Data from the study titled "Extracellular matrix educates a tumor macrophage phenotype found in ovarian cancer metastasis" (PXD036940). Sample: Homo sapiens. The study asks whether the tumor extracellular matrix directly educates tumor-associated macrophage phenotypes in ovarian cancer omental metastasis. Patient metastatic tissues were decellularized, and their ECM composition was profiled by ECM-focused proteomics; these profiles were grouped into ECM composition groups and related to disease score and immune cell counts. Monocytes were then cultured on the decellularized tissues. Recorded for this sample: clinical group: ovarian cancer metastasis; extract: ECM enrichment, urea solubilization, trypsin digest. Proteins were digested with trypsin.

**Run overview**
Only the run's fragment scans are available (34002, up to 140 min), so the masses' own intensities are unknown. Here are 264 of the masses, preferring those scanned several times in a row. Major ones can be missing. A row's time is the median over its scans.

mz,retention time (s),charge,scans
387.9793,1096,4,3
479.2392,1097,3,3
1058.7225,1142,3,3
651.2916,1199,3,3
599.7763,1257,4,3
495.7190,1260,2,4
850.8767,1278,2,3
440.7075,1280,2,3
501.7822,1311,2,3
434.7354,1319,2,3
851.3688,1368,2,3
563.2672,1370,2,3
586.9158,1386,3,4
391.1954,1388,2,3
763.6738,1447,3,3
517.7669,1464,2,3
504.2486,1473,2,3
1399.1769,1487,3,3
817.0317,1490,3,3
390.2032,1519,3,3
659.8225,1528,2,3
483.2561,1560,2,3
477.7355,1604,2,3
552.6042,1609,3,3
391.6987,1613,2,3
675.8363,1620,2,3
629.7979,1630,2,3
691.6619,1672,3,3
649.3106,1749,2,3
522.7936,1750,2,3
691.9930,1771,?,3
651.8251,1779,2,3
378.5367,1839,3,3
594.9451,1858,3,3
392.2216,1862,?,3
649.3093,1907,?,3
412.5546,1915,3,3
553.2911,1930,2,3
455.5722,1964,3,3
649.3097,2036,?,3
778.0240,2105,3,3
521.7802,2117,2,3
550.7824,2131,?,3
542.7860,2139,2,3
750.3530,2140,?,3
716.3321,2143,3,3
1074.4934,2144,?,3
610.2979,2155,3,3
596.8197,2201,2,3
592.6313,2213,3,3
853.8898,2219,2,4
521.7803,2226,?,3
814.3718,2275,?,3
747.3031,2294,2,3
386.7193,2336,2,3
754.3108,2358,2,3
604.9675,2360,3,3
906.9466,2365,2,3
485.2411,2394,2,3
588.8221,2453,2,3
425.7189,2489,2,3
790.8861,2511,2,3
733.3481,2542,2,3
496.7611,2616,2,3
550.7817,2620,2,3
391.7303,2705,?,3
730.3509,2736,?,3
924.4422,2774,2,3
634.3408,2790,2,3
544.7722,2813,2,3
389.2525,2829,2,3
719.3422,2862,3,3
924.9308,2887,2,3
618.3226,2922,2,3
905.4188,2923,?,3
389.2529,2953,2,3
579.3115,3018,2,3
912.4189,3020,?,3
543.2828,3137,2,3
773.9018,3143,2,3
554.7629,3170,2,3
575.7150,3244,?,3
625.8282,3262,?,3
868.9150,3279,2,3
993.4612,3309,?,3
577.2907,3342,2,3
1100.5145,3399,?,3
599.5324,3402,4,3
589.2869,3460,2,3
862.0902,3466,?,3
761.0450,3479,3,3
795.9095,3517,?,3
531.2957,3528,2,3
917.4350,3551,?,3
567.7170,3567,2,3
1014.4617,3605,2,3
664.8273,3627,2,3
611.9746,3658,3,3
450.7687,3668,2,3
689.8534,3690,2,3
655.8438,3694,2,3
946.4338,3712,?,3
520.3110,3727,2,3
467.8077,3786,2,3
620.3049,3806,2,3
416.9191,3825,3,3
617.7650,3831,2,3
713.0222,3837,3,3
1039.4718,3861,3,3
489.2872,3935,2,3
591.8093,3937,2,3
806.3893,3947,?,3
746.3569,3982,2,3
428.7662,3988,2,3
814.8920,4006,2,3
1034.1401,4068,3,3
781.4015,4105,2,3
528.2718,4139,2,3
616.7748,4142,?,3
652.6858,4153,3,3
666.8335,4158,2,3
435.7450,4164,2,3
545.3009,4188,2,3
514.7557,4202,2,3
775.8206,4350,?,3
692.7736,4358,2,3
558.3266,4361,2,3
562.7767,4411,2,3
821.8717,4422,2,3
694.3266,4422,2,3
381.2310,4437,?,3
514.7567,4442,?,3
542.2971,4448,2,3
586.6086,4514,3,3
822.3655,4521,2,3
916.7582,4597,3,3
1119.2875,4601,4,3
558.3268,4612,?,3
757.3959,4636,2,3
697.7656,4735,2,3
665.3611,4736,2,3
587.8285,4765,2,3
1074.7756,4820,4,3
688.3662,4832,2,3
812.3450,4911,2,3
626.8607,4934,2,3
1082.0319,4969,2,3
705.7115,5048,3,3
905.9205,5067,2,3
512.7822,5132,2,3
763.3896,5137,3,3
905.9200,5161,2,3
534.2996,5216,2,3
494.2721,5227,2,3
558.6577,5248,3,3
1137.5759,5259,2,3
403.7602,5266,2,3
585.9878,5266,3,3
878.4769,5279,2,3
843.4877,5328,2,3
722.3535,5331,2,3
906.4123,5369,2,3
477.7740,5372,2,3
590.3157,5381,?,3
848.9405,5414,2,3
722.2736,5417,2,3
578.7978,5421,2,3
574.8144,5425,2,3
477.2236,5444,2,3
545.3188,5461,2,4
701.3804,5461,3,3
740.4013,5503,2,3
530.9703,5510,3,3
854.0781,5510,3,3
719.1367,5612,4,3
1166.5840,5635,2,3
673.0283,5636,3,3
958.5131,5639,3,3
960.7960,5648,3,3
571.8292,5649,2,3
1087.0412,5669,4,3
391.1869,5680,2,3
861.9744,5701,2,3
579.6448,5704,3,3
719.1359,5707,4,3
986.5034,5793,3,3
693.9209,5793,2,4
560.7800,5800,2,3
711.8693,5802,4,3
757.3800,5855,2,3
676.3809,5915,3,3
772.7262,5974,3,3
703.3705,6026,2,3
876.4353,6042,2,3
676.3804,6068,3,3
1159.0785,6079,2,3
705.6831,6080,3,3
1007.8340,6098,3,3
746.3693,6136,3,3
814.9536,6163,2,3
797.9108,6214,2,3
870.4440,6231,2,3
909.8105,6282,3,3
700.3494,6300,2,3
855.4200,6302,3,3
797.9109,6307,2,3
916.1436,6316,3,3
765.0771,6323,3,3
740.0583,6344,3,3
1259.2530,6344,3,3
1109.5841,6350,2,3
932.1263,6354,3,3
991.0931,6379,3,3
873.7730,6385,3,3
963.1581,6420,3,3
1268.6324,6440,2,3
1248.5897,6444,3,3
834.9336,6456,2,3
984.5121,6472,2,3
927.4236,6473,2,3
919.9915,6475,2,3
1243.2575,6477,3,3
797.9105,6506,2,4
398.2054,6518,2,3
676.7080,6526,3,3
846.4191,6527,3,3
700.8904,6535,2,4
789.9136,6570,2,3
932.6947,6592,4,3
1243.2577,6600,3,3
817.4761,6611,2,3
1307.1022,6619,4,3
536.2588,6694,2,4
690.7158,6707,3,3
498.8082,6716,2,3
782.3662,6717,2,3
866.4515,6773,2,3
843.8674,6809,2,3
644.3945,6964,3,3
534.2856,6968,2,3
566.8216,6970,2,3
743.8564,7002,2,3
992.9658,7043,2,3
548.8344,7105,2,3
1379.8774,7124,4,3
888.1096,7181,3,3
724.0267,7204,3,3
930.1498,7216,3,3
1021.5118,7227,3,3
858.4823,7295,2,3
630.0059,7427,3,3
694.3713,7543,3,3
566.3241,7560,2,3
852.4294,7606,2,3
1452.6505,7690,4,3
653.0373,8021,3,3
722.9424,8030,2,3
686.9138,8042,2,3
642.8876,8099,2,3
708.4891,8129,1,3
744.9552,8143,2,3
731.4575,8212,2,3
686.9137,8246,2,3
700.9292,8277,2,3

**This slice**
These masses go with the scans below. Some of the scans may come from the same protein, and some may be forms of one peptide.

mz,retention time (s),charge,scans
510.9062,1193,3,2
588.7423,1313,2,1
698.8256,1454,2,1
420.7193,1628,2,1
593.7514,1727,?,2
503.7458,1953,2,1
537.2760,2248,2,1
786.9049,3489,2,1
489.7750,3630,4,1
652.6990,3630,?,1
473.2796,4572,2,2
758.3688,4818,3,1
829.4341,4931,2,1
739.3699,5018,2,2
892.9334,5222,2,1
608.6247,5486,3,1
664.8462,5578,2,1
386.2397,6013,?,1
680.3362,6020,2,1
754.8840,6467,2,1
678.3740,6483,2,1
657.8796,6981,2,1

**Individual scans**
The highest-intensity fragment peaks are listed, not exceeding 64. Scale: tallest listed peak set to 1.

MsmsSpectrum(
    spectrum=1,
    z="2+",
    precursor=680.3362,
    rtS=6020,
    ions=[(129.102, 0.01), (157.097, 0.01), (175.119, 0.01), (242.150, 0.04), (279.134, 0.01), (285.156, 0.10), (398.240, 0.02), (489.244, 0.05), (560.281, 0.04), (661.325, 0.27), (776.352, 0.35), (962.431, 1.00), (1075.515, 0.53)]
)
Sequence: [+43.0058]-LQIWDTAGQER, possible, 55%; or [+43.0058]-LQLWDTAGQER, unlikely, 15%; or [+43.0058]-IQIWDTAGQER, unlikely, 15%
The I/L forms fit the peaks equally well.
Peak labels for the first candidate:
mz,ion
129.10,a1
157.10,b1
175.12,y1
242.15,QI internal
285.16,b2
398.24,b3
489.24,y4
560.28,y5
661.33,y6
776.35,y7
962.43,y8
1075.52,y9

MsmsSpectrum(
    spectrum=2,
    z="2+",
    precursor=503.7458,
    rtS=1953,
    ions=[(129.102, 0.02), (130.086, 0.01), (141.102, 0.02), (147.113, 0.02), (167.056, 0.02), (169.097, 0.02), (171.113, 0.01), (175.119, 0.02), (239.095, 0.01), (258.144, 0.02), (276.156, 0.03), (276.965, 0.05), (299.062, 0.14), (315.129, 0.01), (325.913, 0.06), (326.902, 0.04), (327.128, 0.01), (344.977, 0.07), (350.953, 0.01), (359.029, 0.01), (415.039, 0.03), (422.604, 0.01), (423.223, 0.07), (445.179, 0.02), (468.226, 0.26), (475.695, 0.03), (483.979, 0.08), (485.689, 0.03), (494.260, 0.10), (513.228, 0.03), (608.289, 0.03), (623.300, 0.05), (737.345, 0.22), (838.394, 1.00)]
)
Sequence: APTNEAFEK, confident, 99%
Peak labels:
mz,ion
129.10,y1-H2O
130.09,y1-NH3
141.10,a2
147.11,y1
169.10,b2
258.14,y2-H2O
276.16,y2
315.13,NEA internal
423.22,y3
468.23,y8²⁺
494.26,y4
513.23,b5
623.30,y5
737.35,y6
838.39,y7

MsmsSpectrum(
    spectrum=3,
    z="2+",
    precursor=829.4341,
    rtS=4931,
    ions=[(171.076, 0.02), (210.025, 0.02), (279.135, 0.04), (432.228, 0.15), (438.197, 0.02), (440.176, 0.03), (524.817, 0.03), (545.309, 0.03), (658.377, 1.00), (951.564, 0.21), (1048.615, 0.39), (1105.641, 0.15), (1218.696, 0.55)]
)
Sequence: GDP[+15.9949]GPP[+15.9949]GPPPVILPGMK, possible, 40%
Peak labels:
mz,ion
171.08,P[+15.9949]G internal
432.23,y4
438.20,P[+15.9949]GPP[+15.9949]G internal
440.18,b5
524.82,y10²⁺
545.31,y5
658.38,y13²⁺
951.56,y9
1048.62,y10
1105.64,y11
1218.70,y12

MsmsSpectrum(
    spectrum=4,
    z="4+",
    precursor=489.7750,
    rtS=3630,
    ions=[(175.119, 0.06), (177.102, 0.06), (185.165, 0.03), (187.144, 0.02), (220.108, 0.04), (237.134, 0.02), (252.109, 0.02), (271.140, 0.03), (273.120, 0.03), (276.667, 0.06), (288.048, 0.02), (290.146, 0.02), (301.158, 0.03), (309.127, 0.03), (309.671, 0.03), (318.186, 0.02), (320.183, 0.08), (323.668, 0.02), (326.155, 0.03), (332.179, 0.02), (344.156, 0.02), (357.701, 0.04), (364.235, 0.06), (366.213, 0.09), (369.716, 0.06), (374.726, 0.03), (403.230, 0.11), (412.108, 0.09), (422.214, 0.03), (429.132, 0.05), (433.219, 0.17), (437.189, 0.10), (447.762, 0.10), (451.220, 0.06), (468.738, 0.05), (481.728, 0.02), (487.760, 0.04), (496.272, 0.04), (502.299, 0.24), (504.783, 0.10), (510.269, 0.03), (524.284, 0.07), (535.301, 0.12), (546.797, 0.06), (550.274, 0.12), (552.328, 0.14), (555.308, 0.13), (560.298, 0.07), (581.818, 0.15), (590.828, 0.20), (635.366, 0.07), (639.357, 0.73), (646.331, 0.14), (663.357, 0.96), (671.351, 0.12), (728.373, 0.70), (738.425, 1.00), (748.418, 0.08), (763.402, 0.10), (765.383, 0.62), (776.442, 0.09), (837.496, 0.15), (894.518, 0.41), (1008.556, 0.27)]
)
Sequence: IIHGNQIATNGVVHVIDR, confident, 99%
Peak labels:
mz,ion
175.12,y1
237.13,VH internal
271.14,NGV internal
273.12,y2-NH3
290.15,y2
320.18,y5²⁺
323.67,b6-NH3²⁺
332.18,b6²⁺
344.16,ATNG internal
364.24,b3
369.72,y6²⁺
403.23,y3
422.21,IHGN internal
437.19,HGNQ internal
447.76,y8²⁺
496.27,y9-NH3²⁺
502.30,y4
504.78,y9²⁺
535.30,b5
546.80,y10-NH3²⁺
555.31,y10²⁺
560.30,b11²⁺
581.82,y11-H2O²⁺
590.83,y11²⁺
635.37,a6
639.36,y5
646.33,b6-NH3
663.36,b6
738.43,y6
776.44,b7
837.50,y7
894.52,y8
1008.56,y9

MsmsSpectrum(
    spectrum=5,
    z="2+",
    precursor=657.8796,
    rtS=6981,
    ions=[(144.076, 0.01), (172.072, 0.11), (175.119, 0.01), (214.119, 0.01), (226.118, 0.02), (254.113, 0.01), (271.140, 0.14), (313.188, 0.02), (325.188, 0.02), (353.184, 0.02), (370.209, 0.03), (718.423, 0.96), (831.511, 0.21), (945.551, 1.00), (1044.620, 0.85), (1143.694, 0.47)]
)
Sequence: [+43.0058]-QVVNIPSFIVR, likely, 65%
Peak labels:
mz,ion
144.08,a1
172.07,b1
175.12,y1
214.12,VN internal
254.11,b2-NH3
271.14,b2
313.19,VVN internal
325.19,NIP internal
353.18,b3-NH3
370.21,b3
718.42,y6
831.51,y7
945.55,y8
1044.62,y9
1143.69,y10

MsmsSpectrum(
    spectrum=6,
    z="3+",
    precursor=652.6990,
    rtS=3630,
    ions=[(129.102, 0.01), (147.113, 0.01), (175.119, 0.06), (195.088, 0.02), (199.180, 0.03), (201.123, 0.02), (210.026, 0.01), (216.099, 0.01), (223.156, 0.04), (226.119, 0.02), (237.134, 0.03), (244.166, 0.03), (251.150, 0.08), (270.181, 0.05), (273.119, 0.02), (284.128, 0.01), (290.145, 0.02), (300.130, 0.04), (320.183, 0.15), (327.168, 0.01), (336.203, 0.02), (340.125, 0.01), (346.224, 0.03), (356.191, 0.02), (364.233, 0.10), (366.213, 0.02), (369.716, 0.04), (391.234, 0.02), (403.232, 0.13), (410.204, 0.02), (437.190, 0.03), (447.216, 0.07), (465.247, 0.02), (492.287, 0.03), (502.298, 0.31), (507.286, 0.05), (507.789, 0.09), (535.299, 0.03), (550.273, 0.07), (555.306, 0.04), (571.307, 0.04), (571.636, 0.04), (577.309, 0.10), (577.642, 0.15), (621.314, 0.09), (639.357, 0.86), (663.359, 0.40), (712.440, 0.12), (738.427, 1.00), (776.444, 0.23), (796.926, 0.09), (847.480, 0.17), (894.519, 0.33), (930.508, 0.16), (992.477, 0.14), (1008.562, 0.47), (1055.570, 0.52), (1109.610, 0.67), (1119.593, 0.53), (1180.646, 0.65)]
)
The same neutral mass as scan 4, at another charge and at about the same time. Shared peaks include scan 4's y4, y5, y5²⁺, y6, y6²⁺, y8, y9 and y10²⁺.
Sequence: IIHGNQIATNGVVHVIDR, confident, 99%
Peak labels:
mz,ion
175.12,y1
195.09,HG internal
199.18,a2
216.10,TN internal
223.16,IH-CO internal
237.13,VH internal
251.15,IH internal
273.12,y2-NH3
290.15,y2
300.13,GNQ internal
320.18,y5²⁺
336.20,VVH internal
346.22,b3-H2O
356.19,NQI internal
364.23,b3
369.72,y6²⁺
403.23,y3
437.19,HGNQ internal
465.25,HVID internal
502.30,y4
535.30,b5
555.31,y10²⁺
577.31,y16³⁺
577.64,y16³⁺ M+1
639.36,y5
663.36,b6
738.43,y6
776.44,b7
796.93,y15²⁺
847.48,b8
894.52,y8
930.51,b9-H2O
1008.56,y9
1109.61,y10
1119.59,b11
1180.65,y11

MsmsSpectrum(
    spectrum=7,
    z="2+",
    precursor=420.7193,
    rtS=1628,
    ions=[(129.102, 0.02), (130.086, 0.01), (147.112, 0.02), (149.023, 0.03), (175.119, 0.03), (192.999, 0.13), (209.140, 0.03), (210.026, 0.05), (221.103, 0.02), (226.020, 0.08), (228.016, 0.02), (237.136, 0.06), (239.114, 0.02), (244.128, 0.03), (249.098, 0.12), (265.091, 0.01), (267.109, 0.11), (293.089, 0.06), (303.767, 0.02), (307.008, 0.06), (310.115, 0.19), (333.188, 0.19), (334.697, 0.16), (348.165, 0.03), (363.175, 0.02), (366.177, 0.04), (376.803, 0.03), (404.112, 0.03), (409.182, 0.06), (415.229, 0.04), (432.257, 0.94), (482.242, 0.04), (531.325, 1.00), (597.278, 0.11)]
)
Sequence: DGHVERK, probable, 90%
Peak labels:
mz,ion
129.10,y1-H2O
130.09,y1-NH3
147.11,y1
209.14,HV-CO internal
237.14,HV internal
310.12,b3
334.70,y5²⁺
348.17,HVE-H2O internal
366.18,HVE internal
409.18,b4
415.23,y3-NH3
432.26,y3
531.33,y4

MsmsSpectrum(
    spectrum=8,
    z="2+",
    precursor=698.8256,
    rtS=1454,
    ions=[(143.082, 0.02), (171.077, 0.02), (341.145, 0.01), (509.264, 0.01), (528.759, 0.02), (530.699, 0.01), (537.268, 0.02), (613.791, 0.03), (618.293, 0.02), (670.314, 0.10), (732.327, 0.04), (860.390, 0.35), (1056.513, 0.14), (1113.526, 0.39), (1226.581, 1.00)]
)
Sequence: GP[+15.9949]P[+15.9949]GPVGANGSP[+15.9949]GER, likely, 75%
Peak labels:
mz,ion
143.08,a2
171.08,b2
341.15,b4
528.76,y11²⁺
537.27,b6
613.79,y13²⁺
618.29,y6
670.31,y14²⁺
732.33,y7
860.39,y9
1056.51,y11
1113.53,y12
1226.58,y13

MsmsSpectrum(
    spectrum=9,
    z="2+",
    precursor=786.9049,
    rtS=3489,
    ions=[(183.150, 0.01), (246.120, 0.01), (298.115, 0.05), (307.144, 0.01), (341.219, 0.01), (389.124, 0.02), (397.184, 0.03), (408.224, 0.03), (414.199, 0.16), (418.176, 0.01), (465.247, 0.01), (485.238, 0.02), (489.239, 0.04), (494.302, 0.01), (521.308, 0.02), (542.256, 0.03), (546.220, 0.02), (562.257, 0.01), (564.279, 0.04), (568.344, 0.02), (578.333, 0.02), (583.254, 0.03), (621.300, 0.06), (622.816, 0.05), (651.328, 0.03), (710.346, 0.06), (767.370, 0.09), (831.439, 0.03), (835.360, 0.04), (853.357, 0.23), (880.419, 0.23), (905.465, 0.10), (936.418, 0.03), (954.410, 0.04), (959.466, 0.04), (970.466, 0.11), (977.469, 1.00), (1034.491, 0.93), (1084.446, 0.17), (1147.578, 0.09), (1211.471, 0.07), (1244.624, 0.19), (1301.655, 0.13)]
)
Sequence: GLTGPIGPPGPAGAN[-17.0265]GEK, unlikely, 35%
Peak labels:
mz,ion
408.22,b5-H2O
489.24,y11²⁺
521.31,b6-H2O
578.33,b7-H2O
622.82,y14²⁺
651.33,y15²⁺
880.42,y10
959.47,y11-H2O
977.47,y11
1034.49,y12
1147.58,y13
1244.62,y14
1301.66,y15

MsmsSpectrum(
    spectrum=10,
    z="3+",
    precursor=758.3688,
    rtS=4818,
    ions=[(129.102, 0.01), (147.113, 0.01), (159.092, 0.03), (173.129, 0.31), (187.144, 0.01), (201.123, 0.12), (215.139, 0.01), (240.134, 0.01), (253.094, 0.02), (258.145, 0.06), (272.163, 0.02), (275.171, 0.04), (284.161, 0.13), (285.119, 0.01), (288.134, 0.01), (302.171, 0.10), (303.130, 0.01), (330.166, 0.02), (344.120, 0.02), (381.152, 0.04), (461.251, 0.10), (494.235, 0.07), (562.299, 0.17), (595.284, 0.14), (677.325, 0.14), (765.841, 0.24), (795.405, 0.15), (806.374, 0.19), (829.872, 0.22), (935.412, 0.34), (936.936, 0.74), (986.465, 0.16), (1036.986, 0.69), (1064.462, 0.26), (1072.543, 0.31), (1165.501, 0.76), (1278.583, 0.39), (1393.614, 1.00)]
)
Sequence: SITVTLGAHN[+0.9840]ITEEEDTWQK, probable, 95%
Peak labels:
mz,ion
129.10,y1-H2O
147.11,y1
159.09,immonium W
173.13,a2
187.14,IT-CO internal
201.12,b2
215.14,IT internal
253.09,HN[+0.9840] internal
258.15,y2-NH3
272.16,TLG internal
275.17,y2
284.16,b3-H2O
288.13,TW internal
302.17,b3
330.17,N[+0.9840]IT internal
381.15,GAHN[+0.9840] internal
461.25,y3
562.30,y4
677.33,y5
765.84,y12²⁺
806.37,y6
829.87,y14²⁺
935.41,y7
936.94,y16²⁺
986.47,y17²⁺
1036.99,y18²⁺
1064.46,y8
1165.50,y9
1278.58,y10
1393.61,y11

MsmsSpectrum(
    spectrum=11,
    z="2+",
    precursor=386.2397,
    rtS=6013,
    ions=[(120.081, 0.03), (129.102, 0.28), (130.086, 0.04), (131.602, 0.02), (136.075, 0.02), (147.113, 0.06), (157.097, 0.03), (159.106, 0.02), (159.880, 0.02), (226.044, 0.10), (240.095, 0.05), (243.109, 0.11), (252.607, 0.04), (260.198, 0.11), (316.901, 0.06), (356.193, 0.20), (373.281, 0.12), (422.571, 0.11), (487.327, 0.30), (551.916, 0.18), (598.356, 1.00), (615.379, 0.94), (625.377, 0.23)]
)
Sequence: GVQINIK, probable, 85%
Peak labels:
mz,ion
129.10,a2
130.09,y1-NH3
147.11,y1
157.10,b2
260.20,y2
356.19,QIN internal
487.33,y4
598.36,y5-NH3
615.38,y5
625.38,b6

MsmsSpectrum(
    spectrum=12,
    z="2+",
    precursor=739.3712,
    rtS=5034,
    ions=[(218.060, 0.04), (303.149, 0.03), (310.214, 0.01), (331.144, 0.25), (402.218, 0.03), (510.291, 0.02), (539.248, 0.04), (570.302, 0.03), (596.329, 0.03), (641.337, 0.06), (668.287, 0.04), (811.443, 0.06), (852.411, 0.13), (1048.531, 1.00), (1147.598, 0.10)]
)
Sequence: C[+57.0215]GLVPVLAENYN[+0.9840]K, possible, 50%; or C[+57.0215]GLVPVLAEN[+0.9840]YNK, possible, 45%
The site of the modification is ambiguous.
Peak labels for the first candidate:
mz,ion
218.06,b2
303.15,a3
310.21,LVP internal
331.14,b3
510.29,PVLAE internal
539.25,y4
668.29,y5
852.41,y7
1048.53,y9
1147.60,y10

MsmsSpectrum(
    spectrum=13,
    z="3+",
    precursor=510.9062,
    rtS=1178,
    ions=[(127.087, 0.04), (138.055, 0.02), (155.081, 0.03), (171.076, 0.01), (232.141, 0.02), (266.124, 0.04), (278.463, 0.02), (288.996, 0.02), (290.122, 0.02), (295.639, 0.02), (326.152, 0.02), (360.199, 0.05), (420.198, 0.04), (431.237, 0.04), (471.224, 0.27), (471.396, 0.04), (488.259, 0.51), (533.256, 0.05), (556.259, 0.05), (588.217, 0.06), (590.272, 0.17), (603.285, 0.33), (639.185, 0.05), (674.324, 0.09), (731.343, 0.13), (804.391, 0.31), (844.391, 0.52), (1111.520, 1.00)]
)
Sequence: GPAGHP[+15.9949]GPP[+15.9949]GADGAQGR, probable, 90%
Peak labels:
mz,ion
127.09,a2
155.08,b2
171.08,P[+15.9949]G internal
232.14,y2
266.12,AGH internal
295.64,b7²⁺
360.20,y3
420.20,b5
431.24,y4
471.22,y10²⁺
488.26,y5
533.26,b6
556.26,y12²⁺
590.27,b7
603.29,y6
674.32,y7
731.34,y8
844.39,y9
1111.52,y12

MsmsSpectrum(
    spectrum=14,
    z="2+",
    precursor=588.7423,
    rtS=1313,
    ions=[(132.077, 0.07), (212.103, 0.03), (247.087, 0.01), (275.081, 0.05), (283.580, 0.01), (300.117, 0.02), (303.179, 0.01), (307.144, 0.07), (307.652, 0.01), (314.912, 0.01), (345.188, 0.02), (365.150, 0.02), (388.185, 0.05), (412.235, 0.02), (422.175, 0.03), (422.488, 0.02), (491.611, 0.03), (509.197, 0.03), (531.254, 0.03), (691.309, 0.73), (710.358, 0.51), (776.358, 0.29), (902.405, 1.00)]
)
Sequence: NC[+57.0215]PNPTADC[+57.0215]K, likely, 75%
Peak labels:
mz,ion
212.10,PN internal
247.09,a2
275.08,b2
307.14,y2
422.18,y3
691.31,y6
902.41,y8

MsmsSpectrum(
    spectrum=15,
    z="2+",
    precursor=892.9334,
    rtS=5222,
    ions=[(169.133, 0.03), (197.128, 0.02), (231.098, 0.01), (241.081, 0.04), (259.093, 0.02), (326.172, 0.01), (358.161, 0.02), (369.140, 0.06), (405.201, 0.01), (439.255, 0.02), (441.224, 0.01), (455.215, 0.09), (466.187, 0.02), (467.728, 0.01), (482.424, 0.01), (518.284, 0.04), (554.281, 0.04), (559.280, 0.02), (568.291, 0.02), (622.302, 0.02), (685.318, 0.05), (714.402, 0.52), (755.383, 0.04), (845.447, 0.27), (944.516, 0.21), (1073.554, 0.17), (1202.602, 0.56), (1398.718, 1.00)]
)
Sequence: EEQPVEEVMPVLEEK, confident, 99%
Peak labels:
mz,ion
169.13,PV-CO internal
197.13,PV internal
231.10,a2
241.08,b2-H2O
259.09,b2
326.17,PVE internal
358.16,VEE internal
369.14,b3-H2O
405.20,y3
439.26,PVLE internal
455.22,PVEE internal
518.28,y4
554.28,PVEEV internal
714.40,y6
755.38,y13-NH3²⁺
845.45,y7
944.52,y8
1073.55,y9
1202.60,y10
1398.72,y12

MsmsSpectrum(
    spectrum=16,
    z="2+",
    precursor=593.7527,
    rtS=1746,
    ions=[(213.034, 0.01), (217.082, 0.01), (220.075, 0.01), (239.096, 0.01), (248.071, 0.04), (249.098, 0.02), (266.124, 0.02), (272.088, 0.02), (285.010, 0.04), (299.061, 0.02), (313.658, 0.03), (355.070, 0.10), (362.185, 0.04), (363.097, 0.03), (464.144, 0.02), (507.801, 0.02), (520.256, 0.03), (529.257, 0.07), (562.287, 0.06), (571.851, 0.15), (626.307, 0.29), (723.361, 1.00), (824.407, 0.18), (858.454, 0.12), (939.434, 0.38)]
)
Sequence: SC[+57.0215]DTPPPC[+57.0215]PR, confident, 99%
Peak labels:
mz,ion
217.08,DT internal
220.08,a2
248.07,b2
313.66,y5²⁺
362.19,y6²⁺
363.10,b3
464.14,b4
529.26,y4
626.31,y5
723.36,y6
824.41,y7
939.43,y8

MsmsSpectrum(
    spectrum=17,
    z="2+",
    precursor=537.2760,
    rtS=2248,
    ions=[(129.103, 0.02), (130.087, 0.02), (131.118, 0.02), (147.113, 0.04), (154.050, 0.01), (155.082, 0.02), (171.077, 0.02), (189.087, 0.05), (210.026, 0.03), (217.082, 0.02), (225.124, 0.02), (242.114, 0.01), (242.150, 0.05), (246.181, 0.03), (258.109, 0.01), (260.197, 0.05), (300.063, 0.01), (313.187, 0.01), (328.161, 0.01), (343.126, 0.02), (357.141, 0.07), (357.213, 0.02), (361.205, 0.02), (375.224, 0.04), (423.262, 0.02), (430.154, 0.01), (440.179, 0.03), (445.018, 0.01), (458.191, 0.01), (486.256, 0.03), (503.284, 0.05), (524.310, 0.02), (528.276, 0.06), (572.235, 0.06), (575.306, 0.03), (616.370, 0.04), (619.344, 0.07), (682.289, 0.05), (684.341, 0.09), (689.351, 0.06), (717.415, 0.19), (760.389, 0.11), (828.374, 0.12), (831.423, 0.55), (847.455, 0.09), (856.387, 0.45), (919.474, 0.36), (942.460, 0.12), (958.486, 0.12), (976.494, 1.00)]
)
Sequence: PGSDTLQEVK, confident, 99%
Peak labels:
mz,ion
129.10,y1-H2O
130.09,y1-NH3
147.11,y1
155.08,b2
189.09,DT-CO internal
217.08,DT internal
242.11,b3
242.15,LQ internal
246.18,y2
258.11,QE internal
357.14,b4
357.21,y3-H2O
375.22,y3
440.18,b5-H2O
458.19,b5
486.26,y4-NH3
503.28,y4
528.28,precursor-H2O²⁺
616.37,y5
717.42,y6
828.37,b8
919.47,y8
958.49,y9-H2O
976.49,y9

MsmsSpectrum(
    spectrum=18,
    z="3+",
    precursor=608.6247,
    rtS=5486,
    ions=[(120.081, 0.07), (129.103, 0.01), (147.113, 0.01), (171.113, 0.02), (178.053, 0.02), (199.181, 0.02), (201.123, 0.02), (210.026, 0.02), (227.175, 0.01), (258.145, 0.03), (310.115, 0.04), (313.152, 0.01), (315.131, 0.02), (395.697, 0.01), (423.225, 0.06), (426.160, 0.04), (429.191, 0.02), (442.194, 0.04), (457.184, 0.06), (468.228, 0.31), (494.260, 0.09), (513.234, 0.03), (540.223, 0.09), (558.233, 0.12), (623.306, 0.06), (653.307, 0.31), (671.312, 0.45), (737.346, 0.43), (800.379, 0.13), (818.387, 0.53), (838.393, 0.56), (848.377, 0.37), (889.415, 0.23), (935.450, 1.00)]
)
Relative to scan 2, this peptide measures about 817.38 Da heavier. Recurring here: scan 2's y1, y3, y4, y5, y6, y7 and y8²⁺.
Sequence: DGHFTLFAPTNEAFEK, confident, 99%
Peak labels:
mz,ion
120.08,immonium F
129.10,y1-H2O
147.11,y1
258.15,y2-H2O
310.12,b3
313.15,PTN internal
315.13,NEA internal
423.23,y3
429.19,a4
442.19,PTNE internal
457.18,b4
468.23,y8²⁺
494.26,y4
513.23,PTNEA internal
540.22,b5-H2O
558.23,b5
623.31,y5
653.31,b6-H2O
671.31,b6
737.35,y6
800.38,b7-H2O
818.39,b7
838.39,y7
889.42,b8
935.45,y8

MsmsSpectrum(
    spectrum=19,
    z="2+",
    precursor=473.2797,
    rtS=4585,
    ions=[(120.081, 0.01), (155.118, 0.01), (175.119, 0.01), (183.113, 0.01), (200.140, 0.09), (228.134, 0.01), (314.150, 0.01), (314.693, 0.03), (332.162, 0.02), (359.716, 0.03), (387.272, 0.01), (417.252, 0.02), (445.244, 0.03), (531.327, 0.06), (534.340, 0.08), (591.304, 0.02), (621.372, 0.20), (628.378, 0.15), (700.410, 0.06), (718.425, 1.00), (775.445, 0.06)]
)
Sequence: NIPSFIVR, confident, 99%
Peak labels:
mz,ion
120.08,immonium F
175.12,y1
200.14,a2
228.13,b2
314.15,PSF-H2O internal
332.16,PSF internal
359.72,y6²⁺
387.27,y3
445.24,IPSF internal
534.34,y4
621.37,y5
700.41,y6-H2O
718.43,y6

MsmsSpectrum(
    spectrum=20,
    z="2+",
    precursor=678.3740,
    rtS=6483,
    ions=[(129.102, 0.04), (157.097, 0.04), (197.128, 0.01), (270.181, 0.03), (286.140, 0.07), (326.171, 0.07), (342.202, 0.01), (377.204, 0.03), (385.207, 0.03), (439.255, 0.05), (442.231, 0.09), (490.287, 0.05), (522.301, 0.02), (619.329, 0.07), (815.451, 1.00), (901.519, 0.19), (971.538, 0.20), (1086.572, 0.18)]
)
Sequence: [+43.0058]-IIDGVPVEITEK, probable, 90%
Peak labels:
mz,ion
129.10,a1
157.10,b1
197.13,VP internal
270.18,b2
286.14,IDG internal
326.17,PVE internal
342.20,VEI internal
377.20,y3
385.21,b3
439.26,PVEI internal
442.23,b4
490.29,y4
619.33,y5
815.45,y7
971.54,y9
1086.57,y10

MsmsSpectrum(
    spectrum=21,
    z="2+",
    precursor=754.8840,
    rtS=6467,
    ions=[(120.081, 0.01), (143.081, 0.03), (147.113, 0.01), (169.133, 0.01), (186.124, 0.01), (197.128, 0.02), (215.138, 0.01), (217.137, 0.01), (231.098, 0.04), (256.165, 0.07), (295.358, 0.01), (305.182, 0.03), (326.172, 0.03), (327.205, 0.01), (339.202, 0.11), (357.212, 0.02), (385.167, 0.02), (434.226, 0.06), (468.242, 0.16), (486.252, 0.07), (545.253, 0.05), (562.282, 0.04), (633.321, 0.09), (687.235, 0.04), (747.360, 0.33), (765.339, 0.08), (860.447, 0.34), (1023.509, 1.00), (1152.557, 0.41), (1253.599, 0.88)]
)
Sequence: [+43.0058]-VITEYLNAQESAK, probable, 85%
Peak labels:
mz,ion
143.08,b1
147.11,y1
197.13,IT-H2O internal
215.14,IT internal
231.10,TE internal
256.17,b2
305.18,y3
339.20,b3-H2O
357.21,b3
434.23,y4
468.24,b4-H2O
486.25,b4
545.25,y5-NH3
562.28,y5
633.32,y6
747.36,y7
860.45,y8
1023.51,y9
1152.56,y10
1253.60,y11

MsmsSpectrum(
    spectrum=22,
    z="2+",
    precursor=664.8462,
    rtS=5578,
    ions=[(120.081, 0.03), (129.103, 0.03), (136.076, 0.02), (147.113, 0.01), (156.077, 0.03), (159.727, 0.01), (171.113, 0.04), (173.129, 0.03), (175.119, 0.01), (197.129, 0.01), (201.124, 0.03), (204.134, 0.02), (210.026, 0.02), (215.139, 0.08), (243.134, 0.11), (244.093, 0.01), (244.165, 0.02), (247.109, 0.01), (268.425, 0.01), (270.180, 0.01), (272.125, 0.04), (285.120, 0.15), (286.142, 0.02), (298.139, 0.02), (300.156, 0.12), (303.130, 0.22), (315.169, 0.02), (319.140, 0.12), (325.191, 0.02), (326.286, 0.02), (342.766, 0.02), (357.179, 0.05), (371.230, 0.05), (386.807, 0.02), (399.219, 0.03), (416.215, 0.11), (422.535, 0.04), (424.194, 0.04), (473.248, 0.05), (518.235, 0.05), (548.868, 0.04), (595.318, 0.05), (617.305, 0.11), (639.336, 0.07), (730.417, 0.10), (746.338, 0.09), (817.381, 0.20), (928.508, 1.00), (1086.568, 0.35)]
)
Sequence: LEGVLAEVAQHY, confident, 99%
Peak labels:
mz,ion
136.08,immonium Y
215.14,a2
243.13,b2
270.18,GVL internal
286.14,EGV internal
300.16,b3
319.14,y2
371.23,a4
399.22,b4
518.24,y4
617.31,y5
746.34,y6
817.38,y7
1086.57,y10

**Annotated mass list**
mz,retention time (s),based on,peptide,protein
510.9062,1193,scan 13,GPAGHP[+15.9949]GPP[+15.9949]GADGAQGR,COL5A3
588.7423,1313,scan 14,NC[+57.0215]PNPTADC[+57.0215]K (uncertain),"CD59, if the peptide is right"
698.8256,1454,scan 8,GP[+15.9949]P[+15.9949]GPVGANGSP[+15.9949]GER (uncertain),"COL5A3, if the peptide is right"
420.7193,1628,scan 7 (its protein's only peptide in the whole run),DGHVERK,NUDT9 (rests on one peptide)
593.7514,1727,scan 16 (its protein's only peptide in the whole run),SC[+57.0215]DTPPPC[+57.0215]PR,IGHG3 (rests on one peptide)
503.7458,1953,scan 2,APTNEAFEK,POSTN (or a close relative)
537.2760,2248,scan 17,PGSDTLQEVK,CMA1
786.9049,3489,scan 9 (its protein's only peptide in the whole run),GLTGPIGPPGPAGAN[-17.0265]GEK (only a guess),"COL2A1, if the peptide is right (rests on one peptide)"
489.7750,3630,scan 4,IIHGNQIATNGVVHVIDR,POSTN
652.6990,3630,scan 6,IIHGNQIATNGVVHVIDR,POSTN
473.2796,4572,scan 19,NIPSFIVR,RPS9
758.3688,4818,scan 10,SITVTLGAHN[+0.9840]ITEEEDTWQK,CMA1
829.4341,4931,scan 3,GDP[+15.9949]GPP[+15.9949]GPPPVILPGMK (only a guess),"COL4A2, if the peptide is right"
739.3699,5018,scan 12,C[+57.0215]GLVPVLAENYN[+0.9840]K (site uncertain),TF
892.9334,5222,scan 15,EEQPVEEVMPVLEEK,SND1
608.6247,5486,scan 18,DGHFTLFAPTNEAFEK,POSTN
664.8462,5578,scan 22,LEGVLAEVAQHY,IQGAP1
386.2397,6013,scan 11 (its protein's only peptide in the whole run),GVQINIK,MERTK (rests on one peptide)
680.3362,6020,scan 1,[+43.0058]-LQIWDTAGQER (I or L uncertain),RAB1A (or a close relative)
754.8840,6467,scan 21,[+43.0058]-VITEYLNAQESAK,SND1
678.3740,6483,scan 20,[+43.0058]-IIDGVPVEITEK,POSTN
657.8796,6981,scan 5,[+43.0058]-QVVNIPSFIVR (uncertain),"RPS9, if the peptide is right"

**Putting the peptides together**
- Scans 2, 4, 6, 18 and 20: 4 peptides of Periostin (POSTN, Q15063). These scans cover residues 211-228, 266-281 and 736-747 of its 836 residues. 1 of the peptides could also come from a close relative.
- Scans 10 and 17: 2 peptides of Chymase (CMA1, P23946). These scans cover residues 71-90 and 157-166 of its 247 residues.
- Scans 15 and 21: 2 peptides of Staphylococcal nuclease domain-containing protein 1 (SND1, Q7KZF4). These scans cover residues 662-676 and 874-886 of its 910 residues.